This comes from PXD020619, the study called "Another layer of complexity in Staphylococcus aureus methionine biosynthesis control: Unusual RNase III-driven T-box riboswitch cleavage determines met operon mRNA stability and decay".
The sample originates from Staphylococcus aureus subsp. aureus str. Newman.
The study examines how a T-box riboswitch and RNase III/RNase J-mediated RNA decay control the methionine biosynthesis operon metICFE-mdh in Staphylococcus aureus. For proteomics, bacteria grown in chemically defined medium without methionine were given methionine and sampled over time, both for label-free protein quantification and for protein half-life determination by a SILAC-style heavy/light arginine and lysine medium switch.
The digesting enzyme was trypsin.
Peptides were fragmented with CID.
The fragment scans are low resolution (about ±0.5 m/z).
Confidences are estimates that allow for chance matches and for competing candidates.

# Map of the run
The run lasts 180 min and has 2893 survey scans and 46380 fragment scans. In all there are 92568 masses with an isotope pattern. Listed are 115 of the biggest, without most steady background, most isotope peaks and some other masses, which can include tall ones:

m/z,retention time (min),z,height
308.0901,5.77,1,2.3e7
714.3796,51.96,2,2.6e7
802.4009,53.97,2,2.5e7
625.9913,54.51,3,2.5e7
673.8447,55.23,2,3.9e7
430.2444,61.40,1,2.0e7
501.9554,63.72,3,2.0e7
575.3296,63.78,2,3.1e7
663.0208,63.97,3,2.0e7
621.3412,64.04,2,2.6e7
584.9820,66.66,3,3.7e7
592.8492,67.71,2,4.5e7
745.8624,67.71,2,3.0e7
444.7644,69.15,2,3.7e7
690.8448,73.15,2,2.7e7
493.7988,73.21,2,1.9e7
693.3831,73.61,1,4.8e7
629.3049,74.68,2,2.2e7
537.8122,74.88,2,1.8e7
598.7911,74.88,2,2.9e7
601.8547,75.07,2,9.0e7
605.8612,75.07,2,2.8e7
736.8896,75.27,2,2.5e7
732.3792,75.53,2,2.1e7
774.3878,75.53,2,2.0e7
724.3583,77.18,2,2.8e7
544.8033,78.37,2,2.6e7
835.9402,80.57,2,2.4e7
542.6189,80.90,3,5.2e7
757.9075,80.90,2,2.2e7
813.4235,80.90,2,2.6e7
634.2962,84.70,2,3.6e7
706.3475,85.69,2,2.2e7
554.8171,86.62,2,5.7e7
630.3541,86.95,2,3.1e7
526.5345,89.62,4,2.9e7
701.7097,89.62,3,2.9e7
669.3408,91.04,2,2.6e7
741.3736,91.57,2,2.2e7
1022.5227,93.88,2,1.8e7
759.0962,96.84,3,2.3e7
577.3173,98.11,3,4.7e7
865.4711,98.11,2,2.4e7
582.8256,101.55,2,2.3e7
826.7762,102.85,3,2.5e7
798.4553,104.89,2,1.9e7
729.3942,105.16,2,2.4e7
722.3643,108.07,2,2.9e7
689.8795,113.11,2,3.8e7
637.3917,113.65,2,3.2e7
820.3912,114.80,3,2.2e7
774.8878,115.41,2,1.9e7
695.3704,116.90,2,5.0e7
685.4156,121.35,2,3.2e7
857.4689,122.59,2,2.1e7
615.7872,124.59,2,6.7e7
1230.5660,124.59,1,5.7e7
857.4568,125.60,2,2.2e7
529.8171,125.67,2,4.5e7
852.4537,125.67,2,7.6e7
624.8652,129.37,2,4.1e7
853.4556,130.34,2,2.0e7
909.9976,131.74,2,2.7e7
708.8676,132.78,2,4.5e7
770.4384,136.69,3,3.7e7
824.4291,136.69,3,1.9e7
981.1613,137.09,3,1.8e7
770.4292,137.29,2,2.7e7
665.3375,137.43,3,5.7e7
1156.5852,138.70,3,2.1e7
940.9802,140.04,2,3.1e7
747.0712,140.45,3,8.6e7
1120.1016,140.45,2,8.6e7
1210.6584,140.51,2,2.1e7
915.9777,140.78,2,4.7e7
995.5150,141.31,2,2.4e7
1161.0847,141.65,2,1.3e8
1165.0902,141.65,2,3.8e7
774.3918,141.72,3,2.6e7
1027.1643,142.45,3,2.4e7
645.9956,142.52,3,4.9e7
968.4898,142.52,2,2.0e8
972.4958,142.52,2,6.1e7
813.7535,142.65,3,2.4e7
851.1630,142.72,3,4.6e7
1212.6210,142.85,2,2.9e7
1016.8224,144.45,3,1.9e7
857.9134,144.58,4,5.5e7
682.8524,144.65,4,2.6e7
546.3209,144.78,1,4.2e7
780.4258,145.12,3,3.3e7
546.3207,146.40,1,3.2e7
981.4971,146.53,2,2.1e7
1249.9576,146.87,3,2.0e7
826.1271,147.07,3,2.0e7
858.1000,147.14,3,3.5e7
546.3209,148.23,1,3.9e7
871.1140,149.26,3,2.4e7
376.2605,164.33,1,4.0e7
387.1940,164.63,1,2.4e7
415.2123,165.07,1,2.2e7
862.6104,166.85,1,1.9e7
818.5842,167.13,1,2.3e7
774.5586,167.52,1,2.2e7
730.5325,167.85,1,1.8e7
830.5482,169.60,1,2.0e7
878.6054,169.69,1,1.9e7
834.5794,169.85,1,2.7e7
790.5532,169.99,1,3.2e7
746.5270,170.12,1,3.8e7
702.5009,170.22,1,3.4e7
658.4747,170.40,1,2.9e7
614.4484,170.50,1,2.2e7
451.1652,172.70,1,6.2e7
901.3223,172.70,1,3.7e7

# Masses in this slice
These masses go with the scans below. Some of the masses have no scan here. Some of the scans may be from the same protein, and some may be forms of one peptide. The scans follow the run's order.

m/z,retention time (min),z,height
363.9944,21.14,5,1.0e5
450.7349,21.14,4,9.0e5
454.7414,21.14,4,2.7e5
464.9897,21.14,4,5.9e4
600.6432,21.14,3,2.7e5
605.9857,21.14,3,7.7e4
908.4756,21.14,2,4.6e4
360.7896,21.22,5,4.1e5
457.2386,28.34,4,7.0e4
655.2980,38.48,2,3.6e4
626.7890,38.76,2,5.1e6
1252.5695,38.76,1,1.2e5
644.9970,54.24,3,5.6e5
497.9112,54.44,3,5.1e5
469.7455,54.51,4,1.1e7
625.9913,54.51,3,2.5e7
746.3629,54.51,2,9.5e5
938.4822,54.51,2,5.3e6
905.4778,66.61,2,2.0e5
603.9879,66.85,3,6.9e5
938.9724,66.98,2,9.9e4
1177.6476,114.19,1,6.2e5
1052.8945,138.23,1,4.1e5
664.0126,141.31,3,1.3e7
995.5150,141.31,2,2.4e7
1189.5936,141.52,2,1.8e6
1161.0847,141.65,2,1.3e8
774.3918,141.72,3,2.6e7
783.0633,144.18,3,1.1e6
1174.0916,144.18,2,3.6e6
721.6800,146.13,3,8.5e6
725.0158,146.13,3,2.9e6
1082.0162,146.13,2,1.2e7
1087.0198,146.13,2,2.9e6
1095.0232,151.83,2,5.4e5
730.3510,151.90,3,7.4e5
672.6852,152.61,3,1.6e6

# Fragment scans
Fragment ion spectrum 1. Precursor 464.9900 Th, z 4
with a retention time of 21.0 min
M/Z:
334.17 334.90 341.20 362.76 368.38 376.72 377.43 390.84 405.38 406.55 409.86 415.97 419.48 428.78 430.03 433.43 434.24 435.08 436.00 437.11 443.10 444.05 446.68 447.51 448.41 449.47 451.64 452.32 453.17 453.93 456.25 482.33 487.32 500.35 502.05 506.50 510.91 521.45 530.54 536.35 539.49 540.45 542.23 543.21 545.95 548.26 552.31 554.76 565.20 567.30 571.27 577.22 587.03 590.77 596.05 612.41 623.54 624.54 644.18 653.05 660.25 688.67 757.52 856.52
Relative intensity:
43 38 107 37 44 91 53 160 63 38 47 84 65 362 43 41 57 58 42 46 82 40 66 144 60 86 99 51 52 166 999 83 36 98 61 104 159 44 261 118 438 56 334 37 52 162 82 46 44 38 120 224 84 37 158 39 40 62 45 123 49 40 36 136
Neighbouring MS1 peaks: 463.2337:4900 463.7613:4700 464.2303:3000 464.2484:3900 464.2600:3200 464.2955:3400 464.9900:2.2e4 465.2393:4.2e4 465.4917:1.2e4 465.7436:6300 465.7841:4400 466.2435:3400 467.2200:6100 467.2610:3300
Matched peaks:
- 456.25: y(4)+
- 539.49: b(4)+
- 510.91: y(10)++
- 571.27: b(16)+++
- 341.20: y(3)+
- 506.50: b(14)+++
- 482.33: y(9)++
- 552.31: b(15)+++
- 624.54: y(12)++
- 540.45: b(4)+ 13C
Putative IDs:
1) (cam)-SKEHANIGTIGHVDHGK, probability 0.30
2) SKEHANIGTIGH(cam)VDHGK, probability 0.20
3) SKEHANIGTIGHVD(cam)HGK, probability 0.10
4) SKEHANIGTIGHVDH(cam)GK, probability 0.05
These differ only in where the modification sits.
Protein: Elongation factor Tu (tuf, A6QEK0), if the peptide is right

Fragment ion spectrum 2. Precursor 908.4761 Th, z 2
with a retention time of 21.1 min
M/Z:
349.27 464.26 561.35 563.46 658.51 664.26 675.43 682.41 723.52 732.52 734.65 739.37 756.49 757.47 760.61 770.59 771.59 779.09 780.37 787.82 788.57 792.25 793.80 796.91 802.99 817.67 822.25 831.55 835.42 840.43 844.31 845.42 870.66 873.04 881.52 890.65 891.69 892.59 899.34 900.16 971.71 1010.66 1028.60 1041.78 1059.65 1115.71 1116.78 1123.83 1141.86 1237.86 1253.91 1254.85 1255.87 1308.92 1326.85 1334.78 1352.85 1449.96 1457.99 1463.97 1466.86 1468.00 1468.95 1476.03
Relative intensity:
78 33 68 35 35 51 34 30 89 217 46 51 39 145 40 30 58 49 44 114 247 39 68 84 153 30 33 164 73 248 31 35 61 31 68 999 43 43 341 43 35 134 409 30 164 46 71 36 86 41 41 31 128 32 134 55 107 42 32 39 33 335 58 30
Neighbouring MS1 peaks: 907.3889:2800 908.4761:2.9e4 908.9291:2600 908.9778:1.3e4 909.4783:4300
Matched peaks:
- 1028.60: y(10)+
- 899.34: precursor-H2O++
- 1468.00: b(14)+
- 788.57: b(7)+
- 732.52: y(14)++
- 831.55: b(16)++
- 1059.65: b(10)+
- 802.99: b(15)++
- 757.47: y(7)+
- 1326.85: y(13)+
- 1010.66: y(10)-H2O+
- 1255.87: y(12)+
- 1352.85: b(13)+
- 723.52: y(14)-H2O++
- 1141.86: y(11)+
- 796.91: y(15)++
- 349.27: y(3)+
- 1116.78: b(11)+
- 561.35: b(5)+
- 870.66: y(8)+
- 771.59: b(7)-NH3+
- 1468.95: b(14)+ 13C
- 1334.78: b(13)-H2O+
- 1449.96: b(14)-H2O+
- 1253.91: b(12)+
- 1237.86: y(12)-H2O+
- 760.61: a(7)+
- 1463.97: y(14)+
- 1123.83: y(11)-H2O+
- 845.42: b(8)+
- 658.51: b(6)-NH3+
- 971.71: y(9)+
- 563.46: y(5)+
- 675.43: b(6)+
- 464.26: y(4)+
- 1308.92: y(13)-H2O+
- 1254.85: b(12)+ 13C
- 1041.78: b(10)-H2O+
- 682.41: y(6)-H2O+
- 770.59: b(7)-H2O+
Putative IDs:
1) SK(+8)EHANIGTIGHVDHGK(+8), probability 0.98
Protein: Elongation factor Tu (tuf, A6QEK0)

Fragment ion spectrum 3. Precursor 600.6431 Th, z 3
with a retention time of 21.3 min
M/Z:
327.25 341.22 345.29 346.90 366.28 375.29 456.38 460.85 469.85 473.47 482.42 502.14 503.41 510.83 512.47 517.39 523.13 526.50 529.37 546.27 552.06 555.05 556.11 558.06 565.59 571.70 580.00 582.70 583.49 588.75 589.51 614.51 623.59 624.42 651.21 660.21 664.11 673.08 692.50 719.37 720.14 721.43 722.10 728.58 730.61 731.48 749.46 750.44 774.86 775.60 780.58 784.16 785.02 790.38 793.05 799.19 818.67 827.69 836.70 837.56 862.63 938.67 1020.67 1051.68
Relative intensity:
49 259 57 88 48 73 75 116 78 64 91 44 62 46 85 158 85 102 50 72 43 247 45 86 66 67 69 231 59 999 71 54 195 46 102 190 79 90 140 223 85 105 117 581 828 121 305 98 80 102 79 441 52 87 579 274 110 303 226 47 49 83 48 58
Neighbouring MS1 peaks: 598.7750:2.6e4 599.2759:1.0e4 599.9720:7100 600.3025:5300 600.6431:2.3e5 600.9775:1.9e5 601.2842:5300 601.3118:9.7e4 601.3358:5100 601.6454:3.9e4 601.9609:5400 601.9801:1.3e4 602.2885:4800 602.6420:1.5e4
Matched peaks:
- 730.61: b(14)++
- 728.58: y(14)++
- 793.05: y(15)++
- 784.16: y(15)-H2O++
- 749.46: y(7)+
- 827.69: b(16)++
- 799.19: b(15)++
- 341.22: y(3)+
- 555.05: b(11)++
- 623.59: b(12)++
- 660.21: y(13)++
- 517.39: b(10)-H2O++
- 692.50: y(6)+
- 460.85: b(9)-H2O++
- 818.67: b(16)-H2O++
- 721.43: b(14)-H2O++
- 526.50: b(10)++
- 750.44: y(7)+ 13C
- 482.42: y(9)++ or b(4)+
- 673.08: b(13)++
- 346.90: y(6)++
- 938.67: b(9)+
- 780.58: b(7)+
- 469.85: b(9)++
- 456.38: y(4)+
- 375.29: y(7)++
- 1051.68: b(10)+
- 345.29: b(3)+
- 327.25: b(3)-H2O+
- 862.63: y(8)+
- 1020.67: y(10)+
- 510.83: y(10)++
Putative IDs:
1) SKEHANIGTIGHVDHGK, probability 0.99
Protein: Elongation factor Tu (tuf, A6QEK0)

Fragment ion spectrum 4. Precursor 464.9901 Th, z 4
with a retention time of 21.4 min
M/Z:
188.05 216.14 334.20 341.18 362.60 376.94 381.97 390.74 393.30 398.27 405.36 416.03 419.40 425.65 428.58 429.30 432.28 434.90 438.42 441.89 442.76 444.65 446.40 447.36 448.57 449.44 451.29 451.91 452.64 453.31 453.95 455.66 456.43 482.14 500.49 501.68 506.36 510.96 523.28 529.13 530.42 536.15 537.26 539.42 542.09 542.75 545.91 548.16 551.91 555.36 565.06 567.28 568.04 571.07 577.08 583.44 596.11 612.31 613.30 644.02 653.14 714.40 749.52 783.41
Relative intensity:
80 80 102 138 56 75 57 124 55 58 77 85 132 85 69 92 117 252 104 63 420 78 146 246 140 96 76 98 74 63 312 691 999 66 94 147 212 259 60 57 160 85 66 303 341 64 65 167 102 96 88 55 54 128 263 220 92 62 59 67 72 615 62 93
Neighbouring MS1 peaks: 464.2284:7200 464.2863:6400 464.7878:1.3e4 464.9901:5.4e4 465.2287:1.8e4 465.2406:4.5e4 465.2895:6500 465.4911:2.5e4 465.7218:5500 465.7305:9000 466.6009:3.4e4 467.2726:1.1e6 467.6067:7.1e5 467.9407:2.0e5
Matched peaks:
- 456.43: y(4)+
- 539.42: b(4)+
- 510.96: y(10)++
- 583.44: b(11)++
- 341.18: y(3)+ or y(10)+++
- 419.40: b(7)++
- 438.42: y(4)-H2O+
- 555.36: y(5)+
- 749.52: y(7)+
Putative IDs:
1) (cam)-SKEHANIGTIGHVDHGK, probability 0.25
2) SKEH(cam)ANIGTIGHVDHGK, probability 0.20
3) SKEHANIGTIGH(cam)VDHGK, probability 0.10
4) SKE(cam)HANIGTIGHVDHGK, probability 0.05
These differ only in where the modification sits.
Protein: Elongation factor Tu (tuf, A6QEK0), if the peptide is right

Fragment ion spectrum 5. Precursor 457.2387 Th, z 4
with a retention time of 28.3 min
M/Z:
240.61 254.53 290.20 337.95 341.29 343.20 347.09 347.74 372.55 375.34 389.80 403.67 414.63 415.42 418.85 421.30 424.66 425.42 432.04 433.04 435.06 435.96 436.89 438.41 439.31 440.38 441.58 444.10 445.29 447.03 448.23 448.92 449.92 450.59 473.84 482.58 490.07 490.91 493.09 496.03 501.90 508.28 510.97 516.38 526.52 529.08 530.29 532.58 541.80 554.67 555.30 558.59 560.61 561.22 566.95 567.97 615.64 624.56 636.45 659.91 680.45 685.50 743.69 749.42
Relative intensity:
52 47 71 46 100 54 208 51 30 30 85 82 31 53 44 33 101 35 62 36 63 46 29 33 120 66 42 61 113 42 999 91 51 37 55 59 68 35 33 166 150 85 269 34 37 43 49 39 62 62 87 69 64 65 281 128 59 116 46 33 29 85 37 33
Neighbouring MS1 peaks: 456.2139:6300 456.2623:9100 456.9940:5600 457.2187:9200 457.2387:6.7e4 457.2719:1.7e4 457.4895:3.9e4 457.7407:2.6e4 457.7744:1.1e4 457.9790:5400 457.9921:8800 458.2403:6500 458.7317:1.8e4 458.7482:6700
Relative to scan 3, this peptide measures about 26.02 Da heavier. Recurring here: scan 3's y(3)+, y(7)+ and y(10)++.
Matched peaks:
- 510.97: y(10)++
- 347.09: b(6)++ or y(6)++
- 496.03: b(14)+++
- 501.90: y(10)-H2O++
- 624.56: y(12)++
- 424.66: b(12)+++
- 341.29: y(3)+
- 555.30: y(5)+
- 508.28: b(4)+
- 403.67: b(7)++
- 749.42: y(7)+
Putative IDs:
1) (+26)-SKEHANIGTIGHVDHGK, probability 0.80
Protein: Elongation factor Tu (tuf, A6QEK0), if the peptide is right

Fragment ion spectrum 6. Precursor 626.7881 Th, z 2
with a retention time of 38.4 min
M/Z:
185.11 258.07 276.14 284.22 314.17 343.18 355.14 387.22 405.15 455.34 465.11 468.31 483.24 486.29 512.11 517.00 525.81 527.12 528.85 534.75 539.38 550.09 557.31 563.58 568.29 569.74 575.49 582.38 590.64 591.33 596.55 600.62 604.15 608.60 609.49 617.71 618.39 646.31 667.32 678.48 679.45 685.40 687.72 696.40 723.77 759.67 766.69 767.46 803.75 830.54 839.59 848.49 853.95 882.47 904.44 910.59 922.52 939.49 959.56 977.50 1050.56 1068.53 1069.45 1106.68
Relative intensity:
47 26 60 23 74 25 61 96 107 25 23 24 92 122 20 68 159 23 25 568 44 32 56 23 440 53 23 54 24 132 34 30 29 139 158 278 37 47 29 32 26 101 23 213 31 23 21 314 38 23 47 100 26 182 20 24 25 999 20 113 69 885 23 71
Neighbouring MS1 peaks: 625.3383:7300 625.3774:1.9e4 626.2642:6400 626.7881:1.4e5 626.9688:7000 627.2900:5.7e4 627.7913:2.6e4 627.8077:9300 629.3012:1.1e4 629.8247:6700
Matched peaks:
- 939.49: y(8)+
- 1068.53: y(9)+
- 534.75: y(9)++
- 568.29: y(4)+
- 767.46: y(6)+
- 617.71: precursor-H2O++
- 696.40: y(5)+
- 882.47: y(7)+
- 525.81: y(9)-H2O++
- 591.33: y(10)++
- 486.29: b(5)+
- 977.50: b(9)+
- 405.15: y(3)+
- 685.40: b(7)+
- 848.49: b(8)+
- 387.22: y(3)-H2O+
- 314.17: b(3)+
- 1106.68: b(10)+
- 1050.56: y(9)-H2O+
- 276.14: y(2)+
- 557.31: b(6)+
- 185.11: b(2)+
- 539.38: b(6)-H2O+
- 678.48: y(5)-H2O+
- 667.32: b(7)-H2O+
- 922.52: y(8)-NH3+
- 343.18: a(4)+
- 468.31: b(5)-H2O+
- 1069.45: y(9)+ 13C
- 830.54: b(8)-H2O+
- 959.56: b(9)-H2O+
Putative IDs:
1) ALEGDAQYEEK, probability 0.99
Protein: Elongation factor Tu (tuf, A6QEK0)

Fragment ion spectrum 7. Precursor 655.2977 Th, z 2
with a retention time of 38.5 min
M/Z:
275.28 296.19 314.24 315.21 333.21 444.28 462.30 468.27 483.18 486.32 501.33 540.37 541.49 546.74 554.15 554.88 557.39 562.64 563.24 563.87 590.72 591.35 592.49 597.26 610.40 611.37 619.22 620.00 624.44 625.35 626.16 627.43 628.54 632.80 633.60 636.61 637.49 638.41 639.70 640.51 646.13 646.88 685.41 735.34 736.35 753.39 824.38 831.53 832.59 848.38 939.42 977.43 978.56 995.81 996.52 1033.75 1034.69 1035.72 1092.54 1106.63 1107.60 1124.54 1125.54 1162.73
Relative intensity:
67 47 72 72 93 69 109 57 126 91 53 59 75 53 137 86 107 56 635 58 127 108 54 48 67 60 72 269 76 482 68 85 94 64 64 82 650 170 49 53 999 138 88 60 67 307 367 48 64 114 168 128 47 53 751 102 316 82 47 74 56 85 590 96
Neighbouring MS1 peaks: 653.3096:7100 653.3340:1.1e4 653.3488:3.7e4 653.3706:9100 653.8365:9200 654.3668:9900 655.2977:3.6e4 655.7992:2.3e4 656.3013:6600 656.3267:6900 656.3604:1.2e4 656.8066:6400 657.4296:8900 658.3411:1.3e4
Matched peaks: -
Putative IDs: unidentified

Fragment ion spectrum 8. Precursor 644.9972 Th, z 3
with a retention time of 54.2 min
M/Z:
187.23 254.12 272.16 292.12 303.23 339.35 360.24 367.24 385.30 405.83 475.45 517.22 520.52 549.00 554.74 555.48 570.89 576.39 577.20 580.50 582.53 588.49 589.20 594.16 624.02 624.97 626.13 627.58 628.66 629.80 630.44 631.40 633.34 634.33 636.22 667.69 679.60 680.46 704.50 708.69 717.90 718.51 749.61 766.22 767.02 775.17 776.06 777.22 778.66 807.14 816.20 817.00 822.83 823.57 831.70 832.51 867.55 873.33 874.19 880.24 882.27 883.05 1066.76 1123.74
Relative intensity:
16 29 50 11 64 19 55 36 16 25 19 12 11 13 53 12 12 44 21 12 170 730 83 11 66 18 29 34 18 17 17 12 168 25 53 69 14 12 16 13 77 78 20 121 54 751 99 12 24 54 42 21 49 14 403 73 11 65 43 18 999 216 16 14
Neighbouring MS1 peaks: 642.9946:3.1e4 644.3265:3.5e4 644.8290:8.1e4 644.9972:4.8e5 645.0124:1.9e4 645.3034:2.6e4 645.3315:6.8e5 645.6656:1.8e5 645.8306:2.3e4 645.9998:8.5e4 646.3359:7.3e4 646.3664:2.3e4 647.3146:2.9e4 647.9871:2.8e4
Matched peaks:
- 882.27: y(14)++
- 775.17: y(12)++
- 588.49: y(14)+++
- 831.70: y(13)++
- 582.53: y(14)-H2O+++ or b(6)-H2O+
- 766.22: y(12)-H2O++ or y(12)-NH3++
- 717.90: y(11)++
- 624.02: y(9)++
- 360.24: y(2)+
- 272.16: b(3)+
- 576.39: y(4)+
- 367.24: b(4)-H2O+
- 254.12: b(3)-H2O+
- 626.13: y(15)+++
- 577.20: y(4)+ 13C
Putative IDs:
1) GITINTSHIEYQTDK(cam)R, probability 0.40
2) GITINTSHIEYQTD(cam)KR, probability 0.30
These differ only in where the modification sits.
Protein: Elongation factor Tu (tuf, A6QEK0), if the peptide is right

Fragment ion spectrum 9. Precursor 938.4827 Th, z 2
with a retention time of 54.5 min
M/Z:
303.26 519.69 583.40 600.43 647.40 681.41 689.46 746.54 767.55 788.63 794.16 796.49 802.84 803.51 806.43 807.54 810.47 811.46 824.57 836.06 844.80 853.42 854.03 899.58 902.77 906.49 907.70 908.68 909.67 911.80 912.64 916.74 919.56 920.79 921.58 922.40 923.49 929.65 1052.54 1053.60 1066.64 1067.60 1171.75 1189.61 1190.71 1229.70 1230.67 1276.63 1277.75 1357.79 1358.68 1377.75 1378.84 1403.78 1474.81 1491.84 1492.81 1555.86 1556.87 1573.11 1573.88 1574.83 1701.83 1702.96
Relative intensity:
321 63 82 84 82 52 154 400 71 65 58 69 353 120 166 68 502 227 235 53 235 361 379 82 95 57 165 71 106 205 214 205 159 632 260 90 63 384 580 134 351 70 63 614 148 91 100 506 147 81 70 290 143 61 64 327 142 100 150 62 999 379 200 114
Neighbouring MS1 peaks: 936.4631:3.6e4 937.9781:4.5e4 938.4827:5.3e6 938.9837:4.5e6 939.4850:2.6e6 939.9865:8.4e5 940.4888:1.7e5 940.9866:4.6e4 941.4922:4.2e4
Matched peaks:
- 1573.88: b(14)+
- 1189.61: y(9)+
- 1052.54: y(8)+
- 1276.63: y(10)+
- 810.47: y(6)+
- 746.54: y(12)++
- 929.65: precursor-H2O++
- 1574.83: b(14)+ 13C
- 853.42: y(14)++
- 802.84: y(13)++
- 1066.64: b(10)+
- 1491.84: y(12)+
- 303.26: y(2)+
- 1377.75: y(11)+
- 824.57: b(8)+
- 811.46: y(6)+ 13C
- 1701.83: b(15)+
- 806.43: b(8)-H2O+
- 919.56: b(9)-H2O+
- 689.46: y(11)++
- 1556.87: b(14)-NH3+
- 1190.71: y(9)+ 13C
- 1277.75: y(10)+ 13C
- 1378.84: y(11)+ 13C
- 1492.81: y(12)+ 13C
- 1053.60: y(8)+ 13C
- 1702.96: b(15)+ 13C
- 1555.86: b(14)-H2O+
- 1229.70: b(11)+
- 600.43: b(6)+
- 583.40: b(6)-NH3+
- 647.40: y(5)+
- 1357.79: b(12)+
- 1067.60: b(10)+ 13C
- 1358.68: b(12)+ 13C
- 796.49: a(8)+
- 1474.81: y(12)-NH3+
- 1171.75: y(9)-H2O+
- 794.16: y(13)-H2O++
Putative IDs:
1) GITINTSHIEYQTDKR, probability 0.99
Protein: Elongation factor Tu (tuf, A6QEK0)

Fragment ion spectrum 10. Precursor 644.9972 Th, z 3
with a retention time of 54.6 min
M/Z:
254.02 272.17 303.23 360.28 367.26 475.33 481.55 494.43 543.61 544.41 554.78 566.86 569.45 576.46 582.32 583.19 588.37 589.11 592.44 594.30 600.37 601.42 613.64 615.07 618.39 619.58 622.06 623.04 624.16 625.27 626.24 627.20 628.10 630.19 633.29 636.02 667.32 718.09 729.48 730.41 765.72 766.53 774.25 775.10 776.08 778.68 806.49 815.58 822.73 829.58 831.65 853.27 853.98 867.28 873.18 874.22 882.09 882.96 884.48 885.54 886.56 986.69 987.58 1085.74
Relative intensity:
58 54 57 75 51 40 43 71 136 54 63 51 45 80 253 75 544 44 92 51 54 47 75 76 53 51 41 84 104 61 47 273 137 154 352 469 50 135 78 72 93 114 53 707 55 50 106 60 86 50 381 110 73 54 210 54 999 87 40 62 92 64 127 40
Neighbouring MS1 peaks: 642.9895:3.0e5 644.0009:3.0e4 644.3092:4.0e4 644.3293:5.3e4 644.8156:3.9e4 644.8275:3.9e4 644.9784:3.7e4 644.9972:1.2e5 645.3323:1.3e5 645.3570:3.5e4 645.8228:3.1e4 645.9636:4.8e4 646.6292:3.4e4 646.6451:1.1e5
Matched peaks:
- 882.09: y(14)++
- 775.10: y(12)++
- 588.37: y(14)+++
- 831.65: y(13)++
- 582.32: b(6)-H2O+
- 873.18: y(14)-H2O++
- 718.09: y(11)++
- 806.49: b(8)-H2O+
- 624.16: y(9)++
- 576.46: y(4)+
- 583.19: b(6)-H2O+ 13C
- 360.28: y(2)+
- 272.17: b(3)+
- 600.37: b(6)+
- 367.26: b(4)-H2O+
- 667.32: y(10)++
- 475.33: y(3)+
Putative IDs:
1) GITINTSHIEYQTDK(cam)R, probability 0.35
2) GITINTSHIEYQTD(cam)KR, probability 0.30
These differ only in where the modification sits.
Protein: Elongation factor Tu (tuf, A6QEK0), if the peptide is right

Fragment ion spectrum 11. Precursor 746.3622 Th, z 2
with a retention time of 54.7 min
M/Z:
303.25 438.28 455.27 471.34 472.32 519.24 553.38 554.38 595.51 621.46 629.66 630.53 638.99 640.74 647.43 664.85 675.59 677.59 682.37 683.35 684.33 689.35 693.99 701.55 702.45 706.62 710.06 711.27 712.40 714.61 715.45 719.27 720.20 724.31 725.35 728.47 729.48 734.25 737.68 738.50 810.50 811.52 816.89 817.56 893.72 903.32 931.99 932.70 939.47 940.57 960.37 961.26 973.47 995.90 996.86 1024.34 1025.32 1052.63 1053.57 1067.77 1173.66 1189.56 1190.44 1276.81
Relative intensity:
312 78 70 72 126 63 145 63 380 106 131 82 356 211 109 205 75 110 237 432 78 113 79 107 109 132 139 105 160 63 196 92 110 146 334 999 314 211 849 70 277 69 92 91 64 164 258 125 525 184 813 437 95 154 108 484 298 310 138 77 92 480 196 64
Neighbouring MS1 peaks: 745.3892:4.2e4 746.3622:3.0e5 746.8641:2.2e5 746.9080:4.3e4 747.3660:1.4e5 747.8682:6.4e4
Relative to scan 9, this peptide measures about 384.24 Da lighter. The two peak together, so the shorter may have broken off the longer in the ion source. Recurring here: scan 9's y(2)+, y(5)+, y(6)+, y(8)+, y(10)+ and y(11)++. Moved by the same mass: scan 9's b(10)+ to 682.37 (b(6)+ here), b(12)+ to 973.47 (b(8)+ here).
Matched peaks:
- 737.68: precursor-H2O++
- 939.47: y(7)+
- 1189.56: y(9)+ or b(10)+
- 595.51: y(9)++ or b(10)++
- 638.99: y(10)++
- 303.25: y(2)+
- 1052.63: y(8)+
- 810.50: y(6)+
- 682.37: b(6)+
- 940.57: y(7)+ 13C
- 553.38: b(5)+
- 1053.57: y(8)+ 13C
- 689.35: y(11)++
- 647.43: y(5)+
- 973.47: b(8)+
- 811.52: y(6)+ 13C
- 1276.81: y(10)+
- 519.24: y(4)+
- 554.38: b(5)+ 13C
Putative IDs:
1) NTSHIEYQTDKR, probability 0.99
Protein: Elongation factor Tu (tuf, A6QEK0)

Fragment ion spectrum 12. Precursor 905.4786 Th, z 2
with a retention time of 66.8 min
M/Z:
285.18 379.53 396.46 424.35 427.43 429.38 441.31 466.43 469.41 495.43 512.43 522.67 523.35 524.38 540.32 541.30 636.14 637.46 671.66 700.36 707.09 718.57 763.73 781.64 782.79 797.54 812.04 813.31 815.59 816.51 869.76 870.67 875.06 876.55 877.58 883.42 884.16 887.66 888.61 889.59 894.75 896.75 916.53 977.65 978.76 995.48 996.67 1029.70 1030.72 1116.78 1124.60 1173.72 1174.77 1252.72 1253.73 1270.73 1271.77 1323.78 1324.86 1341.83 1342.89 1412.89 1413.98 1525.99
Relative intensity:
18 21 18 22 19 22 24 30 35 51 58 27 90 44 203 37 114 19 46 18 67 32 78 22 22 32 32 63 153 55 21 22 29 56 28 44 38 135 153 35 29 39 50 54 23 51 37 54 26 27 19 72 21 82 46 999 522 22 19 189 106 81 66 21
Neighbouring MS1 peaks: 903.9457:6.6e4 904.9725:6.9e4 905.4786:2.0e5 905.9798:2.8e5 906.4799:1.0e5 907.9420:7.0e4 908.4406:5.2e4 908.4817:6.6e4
Matched peaks:
- 1270.73: y(11)+
- 1271.77: y(11)+ 13C
- 540.32: b(6)+
- 1341.83: y(12)+
- 815.59: y(6)+
- 636.14: y(11)++
- 1342.89: y(12)+ 13C
- 523.35: b(6)-NH3+
- 1252.72: y(11)-H2O+
- 1412.89: y(13)+
- 1173.72: y(10)+
- 707.09: y(13)++
- 1413.98: y(13)+ 13C
- 512.43: a(6)+
- 876.55: b(10)-H2O+
- 816.51: y(6)+ 13C
- 1029.70: y(8)+
- 977.65: b(11)-H2O+
- 995.48: b(11)+
- 916.53: y(7)+
- 671.66: y(12)++
- 896.75: precursor-H2O++
- 996.67: b(11)+ 13C
- 541.30: b(6)+ 13C
- 469.41: b(5)+
- 718.57: y(5)+
- 797.54: y(6)-H2O+
- 894.75: b(10)+
- 1116.78: y(9)+
- 1030.72: y(8)+ 13C
- 441.31: a(5)+
- 1323.78: y(12)-H2O+
- 781.64: b(9)+
- 1525.99: y(14)+
- 1174.77: y(10)+ 13C
- 637.46: b(7)+
- 285.18: b(3)+
- 700.36: y(5)-H2O+
Putative IDs:
1) GQVLAAPGSITPH(cam)TEFK, probability 0.70
2) GQVLAAPGSITPHTE(cam)FK, probability 0.05
These differ only in where the modification sits.
Protein: Elongation factor Tu (tuf, A6QEK0), if the peptide is right

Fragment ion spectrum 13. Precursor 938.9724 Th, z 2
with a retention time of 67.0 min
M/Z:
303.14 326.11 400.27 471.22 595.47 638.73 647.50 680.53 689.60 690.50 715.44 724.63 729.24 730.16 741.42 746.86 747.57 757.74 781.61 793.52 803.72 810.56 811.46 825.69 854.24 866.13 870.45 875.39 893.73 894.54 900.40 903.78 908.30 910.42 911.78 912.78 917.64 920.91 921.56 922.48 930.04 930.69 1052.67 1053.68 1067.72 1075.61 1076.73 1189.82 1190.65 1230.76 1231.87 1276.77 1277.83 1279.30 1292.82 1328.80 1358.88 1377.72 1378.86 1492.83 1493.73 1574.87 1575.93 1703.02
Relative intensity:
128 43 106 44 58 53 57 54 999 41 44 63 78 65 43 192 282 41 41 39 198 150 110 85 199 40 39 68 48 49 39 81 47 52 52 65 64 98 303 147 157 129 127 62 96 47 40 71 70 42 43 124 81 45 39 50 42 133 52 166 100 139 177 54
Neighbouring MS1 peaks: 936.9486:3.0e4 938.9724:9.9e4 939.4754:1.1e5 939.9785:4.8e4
Compared with scan 9, the neutral mass is about 0.98 Da heavier. Recurring here: that scan's y(5)+, y(6)+, y(8)+, y(9)+, y(10)+, y(11)+, y(11)++ and y(12)++.
Matched peaks:
- 689.60: y(11)++
- 921.56: b(9)-NH3+ or y(7)-H2O+
- 854.24: y(14)++
- 803.72: y(13)++
- 746.86: y(12)++
- 1492.83: y(12)+
- 930.04: precursor-H2O++
- 810.56: y(6)+
- 1574.87: b(14)+
- 1377.72: y(11)+
- 303.14: y(2)+
- 1052.67: y(8)+
- 1276.77: y(10)+
- 400.27: y(3)-H2O+
- 1493.73: y(12)+ 13C
- 1067.72: b(10)+
- 825.69: b(8)+
- 1277.83: y(10)+ 13C
- 1189.82: y(9)+
- 1053.68: y(8)+ 13C
- 595.47: y(9)++
- 647.50: y(5)+
- 1703.02: b(15)+
- 1378.86: y(11)+ 13C
- 1230.76: b(11)+
- 1358.88: b(12)+
- 793.52: y(6)-NH3+
Putative IDs:
1) GITIN(deam)TSHIEYQTDKR, probability 0.99
Protein: Elongation factor Tu (tuf, A6QEK0)

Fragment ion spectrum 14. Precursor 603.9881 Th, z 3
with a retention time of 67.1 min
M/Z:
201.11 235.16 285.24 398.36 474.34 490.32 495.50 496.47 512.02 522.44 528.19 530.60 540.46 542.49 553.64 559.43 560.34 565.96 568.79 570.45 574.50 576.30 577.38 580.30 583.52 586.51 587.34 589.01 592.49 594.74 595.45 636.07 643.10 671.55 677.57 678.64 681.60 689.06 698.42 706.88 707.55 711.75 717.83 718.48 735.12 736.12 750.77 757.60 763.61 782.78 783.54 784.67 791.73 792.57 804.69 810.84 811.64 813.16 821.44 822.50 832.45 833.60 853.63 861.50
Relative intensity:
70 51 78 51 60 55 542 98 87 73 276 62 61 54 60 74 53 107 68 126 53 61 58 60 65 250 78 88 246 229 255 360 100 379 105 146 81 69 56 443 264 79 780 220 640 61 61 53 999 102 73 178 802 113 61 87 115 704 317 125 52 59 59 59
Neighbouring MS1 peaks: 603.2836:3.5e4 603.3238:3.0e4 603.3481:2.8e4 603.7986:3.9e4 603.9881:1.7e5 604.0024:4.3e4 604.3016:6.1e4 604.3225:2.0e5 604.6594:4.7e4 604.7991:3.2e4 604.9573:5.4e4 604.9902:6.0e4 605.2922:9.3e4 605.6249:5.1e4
Matched peaks:
- 763.61: y(14)++
- 813.16: y(15)++
- 706.88: y(13)++
- 671.55: y(12)++
- 636.07: y(11)++
- 718.48: y(5)+
- 285.24: b(3)+
- 540.46: b(6)+
- 832.45: b(16)++
- 398.36: b(4)+
Putative IDs:
1) GQVLAAPGSITPH(cam)TEFK, probability 0.50
2) GQVLAAPGSITPHTE(cam)FK, probability 0.15
These differ only in where the modification sits.
Protein: Elongation factor Tu (tuf, A6QEK0), if the peptide is right

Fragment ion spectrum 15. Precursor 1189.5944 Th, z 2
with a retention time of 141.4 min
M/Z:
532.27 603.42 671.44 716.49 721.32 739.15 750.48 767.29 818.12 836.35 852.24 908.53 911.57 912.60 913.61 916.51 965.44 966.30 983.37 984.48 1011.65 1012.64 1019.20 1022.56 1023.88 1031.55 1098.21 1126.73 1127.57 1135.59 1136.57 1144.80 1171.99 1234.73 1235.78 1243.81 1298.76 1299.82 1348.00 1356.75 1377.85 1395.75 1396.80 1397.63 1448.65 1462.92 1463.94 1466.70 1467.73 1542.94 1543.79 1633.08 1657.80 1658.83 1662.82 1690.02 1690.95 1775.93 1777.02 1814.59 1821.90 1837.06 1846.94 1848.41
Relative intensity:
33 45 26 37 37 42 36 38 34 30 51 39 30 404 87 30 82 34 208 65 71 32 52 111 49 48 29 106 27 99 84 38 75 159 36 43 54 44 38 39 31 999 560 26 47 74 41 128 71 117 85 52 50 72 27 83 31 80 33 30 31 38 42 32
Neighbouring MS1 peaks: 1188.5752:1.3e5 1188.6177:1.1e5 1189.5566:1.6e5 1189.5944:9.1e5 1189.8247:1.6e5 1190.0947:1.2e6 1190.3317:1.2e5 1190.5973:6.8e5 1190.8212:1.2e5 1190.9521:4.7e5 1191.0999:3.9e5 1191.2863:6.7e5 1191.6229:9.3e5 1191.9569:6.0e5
Matched peaks: -
Putative IDs: no reliable match

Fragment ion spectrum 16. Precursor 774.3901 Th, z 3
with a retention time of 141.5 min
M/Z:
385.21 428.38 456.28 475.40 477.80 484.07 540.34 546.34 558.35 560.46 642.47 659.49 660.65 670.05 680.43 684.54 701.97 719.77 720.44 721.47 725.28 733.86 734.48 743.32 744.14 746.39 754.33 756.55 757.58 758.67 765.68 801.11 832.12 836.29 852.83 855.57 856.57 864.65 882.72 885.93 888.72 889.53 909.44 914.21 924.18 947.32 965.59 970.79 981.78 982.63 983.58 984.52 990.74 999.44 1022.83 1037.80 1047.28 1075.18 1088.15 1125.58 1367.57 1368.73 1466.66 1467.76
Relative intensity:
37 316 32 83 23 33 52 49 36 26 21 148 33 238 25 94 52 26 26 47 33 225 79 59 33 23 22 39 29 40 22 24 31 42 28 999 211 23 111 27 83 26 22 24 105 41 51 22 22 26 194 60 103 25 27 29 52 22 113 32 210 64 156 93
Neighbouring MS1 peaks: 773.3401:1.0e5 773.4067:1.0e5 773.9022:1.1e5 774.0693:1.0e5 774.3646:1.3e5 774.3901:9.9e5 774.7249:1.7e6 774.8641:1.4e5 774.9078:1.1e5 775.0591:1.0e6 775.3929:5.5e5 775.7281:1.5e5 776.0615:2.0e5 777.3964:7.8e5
Matched peaks:
- 855.57: y(9)+
- 428.38: y(9)++
- 670.05: y(14)++
- 733.86: b(13)++
- 856.57: y(9)+ 13C
- 1367.57: b(12)+
- 983.58: b(8)+
- 1466.66: b(13)+
- 659.49: y(7)+
- 1088.15: b(21)++
- 882.72: y(17)++
- 924.18: b(17)++
- 990.74: y(19)++
- 684.54: b(12)++
- 1467.76: b(13)+ 13C
- 475.40: y(5)+
- 888.72: b(16)++
- 1368.73: b(12)+ 13C
- 984.52: b(8)+ 13C
- 540.34: b(5)-H2O+
- 1047.28: y(20)++
- 546.34: y(6)+
- 721.47: b(6)+
- 758.67: y(8)+
- 558.35: b(5)+
- 660.65: y(7)+ 13C
- 832.12: b(15)++
- 801.11: y(16)++
- 642.47: y(7)-NH3+
Putative IDs:
1) DLLSEYDFPGDDVPVIAGSALK, probability 0.99
Protein: Elongation factor Tu (tuf, A6QEK0)

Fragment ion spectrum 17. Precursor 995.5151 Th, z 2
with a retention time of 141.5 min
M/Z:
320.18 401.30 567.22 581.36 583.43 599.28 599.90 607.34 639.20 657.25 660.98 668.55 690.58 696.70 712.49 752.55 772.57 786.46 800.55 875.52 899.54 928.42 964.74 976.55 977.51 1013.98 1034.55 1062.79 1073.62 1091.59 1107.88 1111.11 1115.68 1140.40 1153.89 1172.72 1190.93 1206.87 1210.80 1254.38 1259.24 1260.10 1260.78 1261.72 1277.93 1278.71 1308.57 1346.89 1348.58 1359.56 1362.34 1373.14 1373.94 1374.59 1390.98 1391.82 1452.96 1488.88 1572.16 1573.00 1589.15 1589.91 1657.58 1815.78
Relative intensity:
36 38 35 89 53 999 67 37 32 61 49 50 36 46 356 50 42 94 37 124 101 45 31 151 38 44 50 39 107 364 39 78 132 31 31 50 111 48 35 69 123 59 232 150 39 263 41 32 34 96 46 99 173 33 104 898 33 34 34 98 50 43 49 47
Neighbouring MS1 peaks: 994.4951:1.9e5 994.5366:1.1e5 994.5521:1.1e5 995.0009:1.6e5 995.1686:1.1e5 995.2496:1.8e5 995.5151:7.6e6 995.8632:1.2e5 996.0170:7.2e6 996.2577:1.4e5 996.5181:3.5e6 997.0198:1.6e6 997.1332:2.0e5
Matched peaks:
- 599.28: y(5)+
- 1391.82: b(12)+
- 1091.59: y(9)+
- 712.49: y(6)+
- 1278.71: b(11)+
- 1260.78: b(11)-H2O+
- 976.55: y(8)+
- 1261.72: y(11)+
- 1115.68: b(10)+
- 875.52: y(7)+
- 1073.62: y(9)-H2O+
- 899.54: b(8)+
- 581.36: y(5)-H2O+
- 583.43: b(5)-NH3+
- 1172.72: y(10)-H2O+
- 1589.91: b(14)+
- 772.57: a(7)+
- 977.51: y(8)+ 13C
- 401.30: y(3)+
- 800.55: b(7)+
- 1488.88: b(13)+
Putative IDs:
1) ILELMEAVDTYIPTPER, probability 0.99
Protein: Elongation factor Tu (tuf, A6QEK0)

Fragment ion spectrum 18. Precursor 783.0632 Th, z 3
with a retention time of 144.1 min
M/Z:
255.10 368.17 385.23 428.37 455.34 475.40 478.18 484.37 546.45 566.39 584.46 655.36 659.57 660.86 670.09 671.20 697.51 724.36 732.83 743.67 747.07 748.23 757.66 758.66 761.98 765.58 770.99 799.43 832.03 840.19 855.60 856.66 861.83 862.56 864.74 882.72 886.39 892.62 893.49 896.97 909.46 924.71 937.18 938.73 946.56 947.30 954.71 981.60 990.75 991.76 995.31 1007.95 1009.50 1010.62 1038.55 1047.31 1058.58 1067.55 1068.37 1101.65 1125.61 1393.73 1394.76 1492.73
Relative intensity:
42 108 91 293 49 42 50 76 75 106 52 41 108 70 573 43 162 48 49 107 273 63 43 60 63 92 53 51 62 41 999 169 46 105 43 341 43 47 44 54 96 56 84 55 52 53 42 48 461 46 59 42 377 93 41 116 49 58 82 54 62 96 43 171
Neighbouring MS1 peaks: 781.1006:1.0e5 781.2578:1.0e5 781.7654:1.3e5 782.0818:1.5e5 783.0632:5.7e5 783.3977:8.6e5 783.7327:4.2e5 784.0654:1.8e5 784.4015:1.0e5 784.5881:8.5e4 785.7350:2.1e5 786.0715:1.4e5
Against scan 16, the neutral mass is about 26.02 Da heavier. Recurring here: that scan's y(7)+, y(8)+, y(9)+, y(9)++, y(14)++, y(17)++, y(19)++ and y(20)++. Shifted by that mass, divided by the ion's charge: that scan's b(5)+ to 584.46, b(8)+ to 1009.50, b(12)+ to 1393.73, b(12)++ to 697.51, b(13)+ to 1492.73.
Matched peaks:
- 855.60: y(9)+
- 670.09: y(14)++
- 990.75: y(19)++
- 1009.50: b(8)+
- 882.72: y(17)++
- 428.37: y(9)++
- 747.07: b(13)++
- 1492.73: b(13)+
- 856.66: y(9)+ 13C
- 697.51: b(12)++
- 1047.31: y(20)++
- 659.57: y(7)+
- 368.17: b(3)+
- 743.67: y(15)++
- 566.39: b(5)-H2O+
- 862.56: b(7)+
- 1393.73: b(12)+
- 1010.62: b(8)+ 13C
- 937.18: b(17)++
- 546.45: y(6)+
- 758.66: y(8)+
- 947.30: y(18)++
- 584.46: b(5)+
- 455.34: b(4)+
- 892.62: b(16)-H2O++
- 1394.76: b(12)+ 13C
- 475.40: y(5)+
- 954.71: y(10)+
- 255.10: b(2)+
Putative IDs:
1) (+26)-DLLSEYDFPGDDVPVIAGSALK, probability 0.85
Protein: Elongation factor Tu (tuf, A6QEK0)

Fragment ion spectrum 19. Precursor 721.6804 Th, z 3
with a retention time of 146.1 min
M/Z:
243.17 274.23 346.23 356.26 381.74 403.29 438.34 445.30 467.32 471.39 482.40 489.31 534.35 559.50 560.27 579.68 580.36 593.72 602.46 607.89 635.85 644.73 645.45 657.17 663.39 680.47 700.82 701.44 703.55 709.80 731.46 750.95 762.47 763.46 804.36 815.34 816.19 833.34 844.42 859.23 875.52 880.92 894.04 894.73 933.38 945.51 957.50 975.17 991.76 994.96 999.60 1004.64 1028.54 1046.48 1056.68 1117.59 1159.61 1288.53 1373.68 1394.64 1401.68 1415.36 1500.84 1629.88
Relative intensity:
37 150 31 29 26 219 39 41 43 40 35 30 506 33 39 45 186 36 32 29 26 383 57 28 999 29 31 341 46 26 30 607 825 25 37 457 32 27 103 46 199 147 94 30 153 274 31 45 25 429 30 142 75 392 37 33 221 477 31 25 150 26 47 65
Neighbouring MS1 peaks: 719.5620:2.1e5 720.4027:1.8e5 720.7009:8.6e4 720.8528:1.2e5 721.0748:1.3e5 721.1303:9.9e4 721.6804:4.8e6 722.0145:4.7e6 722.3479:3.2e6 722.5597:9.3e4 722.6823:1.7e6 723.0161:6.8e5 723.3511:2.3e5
Matched peaks:
- 663.39: y(5)+
- 762.47: y(6)+
- 750.95: b(13)++
- 534.35: y(4)+
- 1288.53: b(11)+
- 815.34: b(14)++
- 994.96: b(17)++
- 1046.48: b(9)+
- 644.73: b(11)++
- 701.44: b(12)++
- 945.51: b(16)++
- 1159.61: b(10)+
- 403.29: y(3)+
- 875.52: y(7)+
- 580.36: b(10)++
- 933.38: b(8)+
- 274.23: y(2)+
- 1401.68: b(12)+
- 880.92: b(15)++
- 1004.64: y(8)+
- 1028.54: b(9)-H2O+
- 1629.88: b(14)+
- 1500.84: b(13)+
- 975.17: y(16)++
- 445.30: b(4)+
- 560.27: b(5)+
- 438.34: y(7)++
- 804.36: b(7)+
- 1117.59: y(9)+
- 559.50: y(9)++
- 346.23: b(3)+
- 680.47: y(11)++
- 381.74: y(6)++
- 635.85: b(11)-H2O++
- 763.46: y(6)+ 13C
Putative IDs:
1) VDMVDDEELLELVEMEVR, probability 0.99
Protein: Elongation factor Tu (tuf, A6QEK0)

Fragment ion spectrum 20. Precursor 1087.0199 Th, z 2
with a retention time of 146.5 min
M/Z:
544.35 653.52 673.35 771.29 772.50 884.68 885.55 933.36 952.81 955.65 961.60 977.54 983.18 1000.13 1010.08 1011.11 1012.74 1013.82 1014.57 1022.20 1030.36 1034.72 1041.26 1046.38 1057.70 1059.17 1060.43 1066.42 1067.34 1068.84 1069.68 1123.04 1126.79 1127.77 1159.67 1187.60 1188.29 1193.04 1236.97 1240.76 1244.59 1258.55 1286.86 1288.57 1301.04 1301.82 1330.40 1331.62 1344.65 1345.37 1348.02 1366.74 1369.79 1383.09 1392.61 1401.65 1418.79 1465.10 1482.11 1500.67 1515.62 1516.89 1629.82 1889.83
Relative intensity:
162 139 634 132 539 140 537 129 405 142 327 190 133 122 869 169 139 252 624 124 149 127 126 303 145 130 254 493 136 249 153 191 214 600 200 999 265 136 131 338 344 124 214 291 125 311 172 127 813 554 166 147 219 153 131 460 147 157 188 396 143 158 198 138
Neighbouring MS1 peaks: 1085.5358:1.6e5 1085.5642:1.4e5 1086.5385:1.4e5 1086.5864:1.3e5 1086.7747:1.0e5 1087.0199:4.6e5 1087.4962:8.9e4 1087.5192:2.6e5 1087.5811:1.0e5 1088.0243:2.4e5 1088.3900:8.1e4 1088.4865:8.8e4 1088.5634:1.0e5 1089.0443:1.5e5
Relative to scan 19, the neutral mass is about 10.01 Da heavier. Recurring here: scan 19's b(8)+, b(9)+, b(10)+, b(11)+, b(12)+, b(13)+ and b(14)+. Moved by the same mass: that scan's y(4)+ to 544.35, y(5)+ to 673.35, y(6)+ to 772.50, y(7)+ to 885.55, y(8)+ to 1014.57.
Matched peaks:
- 673.35: y(5)+
- 1014.57: y(8)+
- 1127.77: y(9)+
- 772.50: y(6)+
- 885.55: y(7)+
- 1401.65: b(12)+
- 1500.67: b(13)+
- 1240.76: y(10)+
- 1046.38: b(9)+
- 1288.57: b(11)+
- 1369.79: y(11)+
- 1159.67: b(10)+
- 1629.82: b(14)+
- 544.35: y(4)+
- 1889.83: b(16)+
- 933.36: b(8)+
Putative IDs:
1) VDMVDDEELLELVEMEVR(+10), probability 0.99
Protein: Elongation factor Tu (tuf, A6QEK0)

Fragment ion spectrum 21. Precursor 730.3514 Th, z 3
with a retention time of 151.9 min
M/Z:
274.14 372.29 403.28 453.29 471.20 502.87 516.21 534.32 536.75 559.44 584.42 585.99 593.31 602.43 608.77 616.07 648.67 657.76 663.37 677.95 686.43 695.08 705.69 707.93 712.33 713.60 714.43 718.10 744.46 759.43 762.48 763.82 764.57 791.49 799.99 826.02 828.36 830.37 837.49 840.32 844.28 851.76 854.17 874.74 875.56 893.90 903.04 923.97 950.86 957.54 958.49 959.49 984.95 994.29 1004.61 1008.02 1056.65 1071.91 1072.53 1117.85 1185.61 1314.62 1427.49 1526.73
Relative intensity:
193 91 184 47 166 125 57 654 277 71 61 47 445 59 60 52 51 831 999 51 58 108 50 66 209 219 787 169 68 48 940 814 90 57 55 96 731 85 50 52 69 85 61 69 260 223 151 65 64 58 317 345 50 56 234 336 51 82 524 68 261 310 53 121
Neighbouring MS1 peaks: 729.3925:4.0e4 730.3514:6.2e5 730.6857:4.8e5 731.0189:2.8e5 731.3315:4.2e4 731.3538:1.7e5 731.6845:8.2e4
Against scan 19, the neutral mass is about 26.01 Da heavier. Recurring here: scan 19's y(2)+, y(3)+, y(4)+, y(5)+, y(6)+, y(7)+, y(8)+ and y(9)++. Shifted by that mass: scan 19's b(3)+ to 372.29, b(4)+ to 471.20, b(7)+ to 830.37, b(8)+ to 959.49, b(9)+ to 1072.53.
Matched peaks:
- 663.37: y(5)+
- 762.48: y(6)+
- 657.76: b(11)++
- 763.82: b(13)++
- 714.43: b(12)++
- 828.36: b(14)++
- 534.32: y(4)+
- 1072.53: b(9)+
- 593.31: b(10)++
- 959.49: b(8)+
- 1008.02: b(17)++
- 958.49: b(16)++
- 1314.62: b(11)+
- 536.75: b(9)++
- 1185.61: b(10)+
- 875.56: y(7)+
- 1004.61: y(8)+
- 893.90: b(15)++
- 274.14: y(2)+
- 403.28: y(3)+
- 471.20: b(4)+
- 502.87: y(8)++
- 1526.73: b(13)+
- 372.29: b(3)+
- 830.37: b(7)+
- 559.44: y(9)++
- 744.46: y(6)-H2O+
- 584.42: b(10)-H2O++
- 616.07: y(10)++
- 453.29: b(4)-H2O+
Putative IDs:
1) (+26)-VDMVDDEELLELVEMEVR, probability 0.75
Protein: Elongation factor Tu (tuf, A6QEK0), if the peptide is right

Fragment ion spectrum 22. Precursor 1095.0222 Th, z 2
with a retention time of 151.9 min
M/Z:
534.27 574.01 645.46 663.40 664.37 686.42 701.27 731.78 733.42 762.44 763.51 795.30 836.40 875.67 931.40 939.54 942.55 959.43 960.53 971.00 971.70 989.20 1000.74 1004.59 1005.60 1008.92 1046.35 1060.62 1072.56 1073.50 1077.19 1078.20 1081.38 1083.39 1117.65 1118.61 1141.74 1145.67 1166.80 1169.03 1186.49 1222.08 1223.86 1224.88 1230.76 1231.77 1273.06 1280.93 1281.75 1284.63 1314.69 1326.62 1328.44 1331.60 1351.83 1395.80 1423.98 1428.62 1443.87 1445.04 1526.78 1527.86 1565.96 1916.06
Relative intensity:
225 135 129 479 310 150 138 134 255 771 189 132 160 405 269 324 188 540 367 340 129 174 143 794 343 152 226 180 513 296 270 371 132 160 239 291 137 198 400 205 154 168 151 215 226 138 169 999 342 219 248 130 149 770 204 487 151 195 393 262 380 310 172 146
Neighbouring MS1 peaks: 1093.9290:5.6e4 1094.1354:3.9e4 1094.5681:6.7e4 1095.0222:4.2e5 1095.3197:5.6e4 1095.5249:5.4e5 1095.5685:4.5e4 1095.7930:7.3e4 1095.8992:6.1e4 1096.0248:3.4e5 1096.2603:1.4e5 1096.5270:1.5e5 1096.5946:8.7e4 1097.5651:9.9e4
Against scan 19, this peptide measures about 26.01 Da heavier. Shared peaks include that scan's y(4)+, y(5)+, y(6)+, y(7)+, y(8)+ and y(9)+. Moved by the same mass: that scan's b(8)+ to 959.43, b(9)+ to 1072.56, b(11)+ to 1314.69, b(13)+ to 1526.78.
Matched peaks:
- 1004.59: y(8)+
- 762.44: y(6)+
- 959.43: b(8)+
- 1072.56: b(9)+
- 663.40: y(5)+
- 875.67: y(7)+
- 1526.78: b(13)+
- 960.53: b(8)+ 13C
- 1005.60: y(8)+ 13C
- 1527.86: b(13)+ 13C
- 1073.50: b(9)+ 13C
- 931.40: a(8)+
- 1314.69: b(11)+
- 1117.65: y(9)+
- 1230.76: y(10)+
- 534.27: y(4)+
- 763.51: y(6)+ 13C
- 1916.06: b(16)+
- 1231.77: y(10)+ 13C
- 701.27: b(6)+
- 645.46: y(5)-H2O+
Putative IDs:
1) (+26)-VDMVDDEELLELVEMEVR, probability 0.85
Protein: Elongation factor Tu (tuf, A6QEK0)

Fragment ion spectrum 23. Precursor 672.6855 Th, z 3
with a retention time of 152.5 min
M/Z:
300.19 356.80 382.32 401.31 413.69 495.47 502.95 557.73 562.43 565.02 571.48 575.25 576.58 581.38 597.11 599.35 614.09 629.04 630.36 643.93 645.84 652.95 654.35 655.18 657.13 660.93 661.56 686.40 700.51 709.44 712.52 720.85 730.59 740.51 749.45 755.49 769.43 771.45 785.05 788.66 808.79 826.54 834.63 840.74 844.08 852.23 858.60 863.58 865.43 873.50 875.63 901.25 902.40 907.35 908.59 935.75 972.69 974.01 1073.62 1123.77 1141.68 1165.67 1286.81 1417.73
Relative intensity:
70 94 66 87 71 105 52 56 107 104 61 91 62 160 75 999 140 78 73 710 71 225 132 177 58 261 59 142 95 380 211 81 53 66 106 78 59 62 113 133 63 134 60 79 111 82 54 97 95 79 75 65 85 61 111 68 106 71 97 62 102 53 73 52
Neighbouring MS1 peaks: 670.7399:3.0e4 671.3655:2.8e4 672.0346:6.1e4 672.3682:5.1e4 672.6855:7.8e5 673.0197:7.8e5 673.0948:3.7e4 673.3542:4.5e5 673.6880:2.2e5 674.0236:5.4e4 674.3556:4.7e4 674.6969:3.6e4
Relative to scan 17, the neutral mass is about 26.02 Da heavier. The peaks in common include scan 17's y(3)+, y(5)+, y(6)+ and y(7)+. Moved by the same mass: scan 17's b(7)+ to 826.54, b(10)+ to 1141.68, b(12)+ to 1417.73.
Matched peaks:
- 599.35: y(5)+
- 643.93: b(11)-H2O++
- 709.44: b(12)++
- 652.95: b(11)++
- 712.52: y(6)+
- 581.38: y(5)-H2O+
- 826.54: b(7)+
- 562.43: b(10)-H2O++
- 495.47: b(4)+
- 1141.68: b(10)+
- 1073.62: y(9)-H2O+
- 700.51: b(12)-H2O++
- 356.80: y(6)++
- 401.31: y(3)+
- 873.50: y(15)-H2O++
- 755.49: b(6)+
- 875.63: y(7)+
- 1286.81: b(11)-H2O+
- 300.19: y(5)++
- 382.32: b(3)+
- 571.48: b(10)++
- 858.60: y(7)-NH3+
- 1417.73: b(12)+
Putative IDs:
1) (+26)-ILELMEAVDTYIPTPER, probability 0.80
Protein: Elongation factor Tu (tuf, A6QEK0), if the peptide is right

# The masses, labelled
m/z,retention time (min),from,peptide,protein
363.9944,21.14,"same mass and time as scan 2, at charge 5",SK(+8)EHANIGTIGHVDHGK(+8),tuf
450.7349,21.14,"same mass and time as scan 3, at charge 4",SKEHANIGTIGHVDHGK,tuf
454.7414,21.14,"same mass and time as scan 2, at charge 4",SK(+8)EHANIGTIGHVDHGK(+8),tuf
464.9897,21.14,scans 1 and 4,(cam)-SKEHANIGTIGHVDHGK (only a guess),"tuf, if the peptide is right"
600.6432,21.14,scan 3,SKEHANIGTIGHVDHGK,tuf
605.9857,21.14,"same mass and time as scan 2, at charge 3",SK(+8)EHANIGTIGHVDHGK(+8),tuf
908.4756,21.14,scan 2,SK(+8)EHANIGTIGHVDHGK(+8),tuf
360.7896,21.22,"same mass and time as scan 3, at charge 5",SKEHANIGTIGHVDHGK,tuf
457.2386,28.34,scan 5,(+26)-SKEHANIGTIGHVDHGK (uncertain),"tuf, if the peptide is right"
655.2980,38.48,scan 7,unknown,-
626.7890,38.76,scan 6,ALEGDAQYEEK,tuf
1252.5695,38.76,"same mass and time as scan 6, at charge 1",ALEGDAQYEEK,tuf
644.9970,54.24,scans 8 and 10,GITINTSHIEYQTDK(cam)R (only a guess),"tuf, if the peptide is right"
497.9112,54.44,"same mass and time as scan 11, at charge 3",NTSHIEYQTDKR,tuf
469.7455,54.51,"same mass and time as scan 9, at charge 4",GITINTSHIEYQTDKR,tuf
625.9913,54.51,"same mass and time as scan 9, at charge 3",GITINTSHIEYQTDKR,tuf
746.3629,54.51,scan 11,NTSHIEYQTDKR,tuf
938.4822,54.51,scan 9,GITINTSHIEYQTDKR,tuf
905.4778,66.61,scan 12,GQVLAAPGSITPH(cam)TEFK (uncertain),"tuf, if the peptide is right"
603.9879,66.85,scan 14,GQVLAAPGSITPH(cam)TEFK (uncertain),"tuf, if the peptide is right"
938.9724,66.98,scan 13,GITIN(deam)TSHIEYQTDKR,tuf
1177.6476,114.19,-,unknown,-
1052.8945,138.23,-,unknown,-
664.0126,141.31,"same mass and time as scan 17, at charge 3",ILELMEAVDTYIPTPER,tuf
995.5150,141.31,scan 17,ILELMEAVDTYIPTPER,tuf
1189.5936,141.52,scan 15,unknown,-
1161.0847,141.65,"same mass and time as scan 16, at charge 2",DLLSEYDFPGDDVPVIAGSALK,tuf
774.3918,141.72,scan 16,DLLSEYDFPGDDVPVIAGSALK,tuf
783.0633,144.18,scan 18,(+26)-DLLSEYDFPGDDVPVIAGSALK,tuf
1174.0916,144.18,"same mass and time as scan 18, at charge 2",(+26)-DLLSEYDFPGDDVPVIAGSALK,tuf
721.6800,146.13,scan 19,VDMVDDEELLELVEMEVR,tuf
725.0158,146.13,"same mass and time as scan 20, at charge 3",VDMVDDEELLELVEMEVR(+10),tuf
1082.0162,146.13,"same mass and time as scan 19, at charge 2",VDMVDDEELLELVEMEVR,tuf
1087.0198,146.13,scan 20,VDMVDDEELLELVEMEVR(+10),tuf
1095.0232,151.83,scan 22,(+26)-VDMVDDEELLELVEMEVR,tuf
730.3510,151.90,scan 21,(+26)-VDMVDDEELLELVEMEVR (uncertain),"tuf, if the peptide is right"
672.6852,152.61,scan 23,(+26)-ILELMEAVDTYIPTPER (uncertain),"tuf, if the peptide is right"

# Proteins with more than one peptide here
- Scans 2, 3, 6, 9, 11, 13, 16, 17, 18, 19, 20 and 22: 7 peptides of Elongation factor Tu (tuf, A6QEK0). These scans cover residues 9-25, 60-75 and 138-205 of its 394 residues. Scans 1, 4, 5, 8, 10, 12, 14, 21 and 23 may belong here too.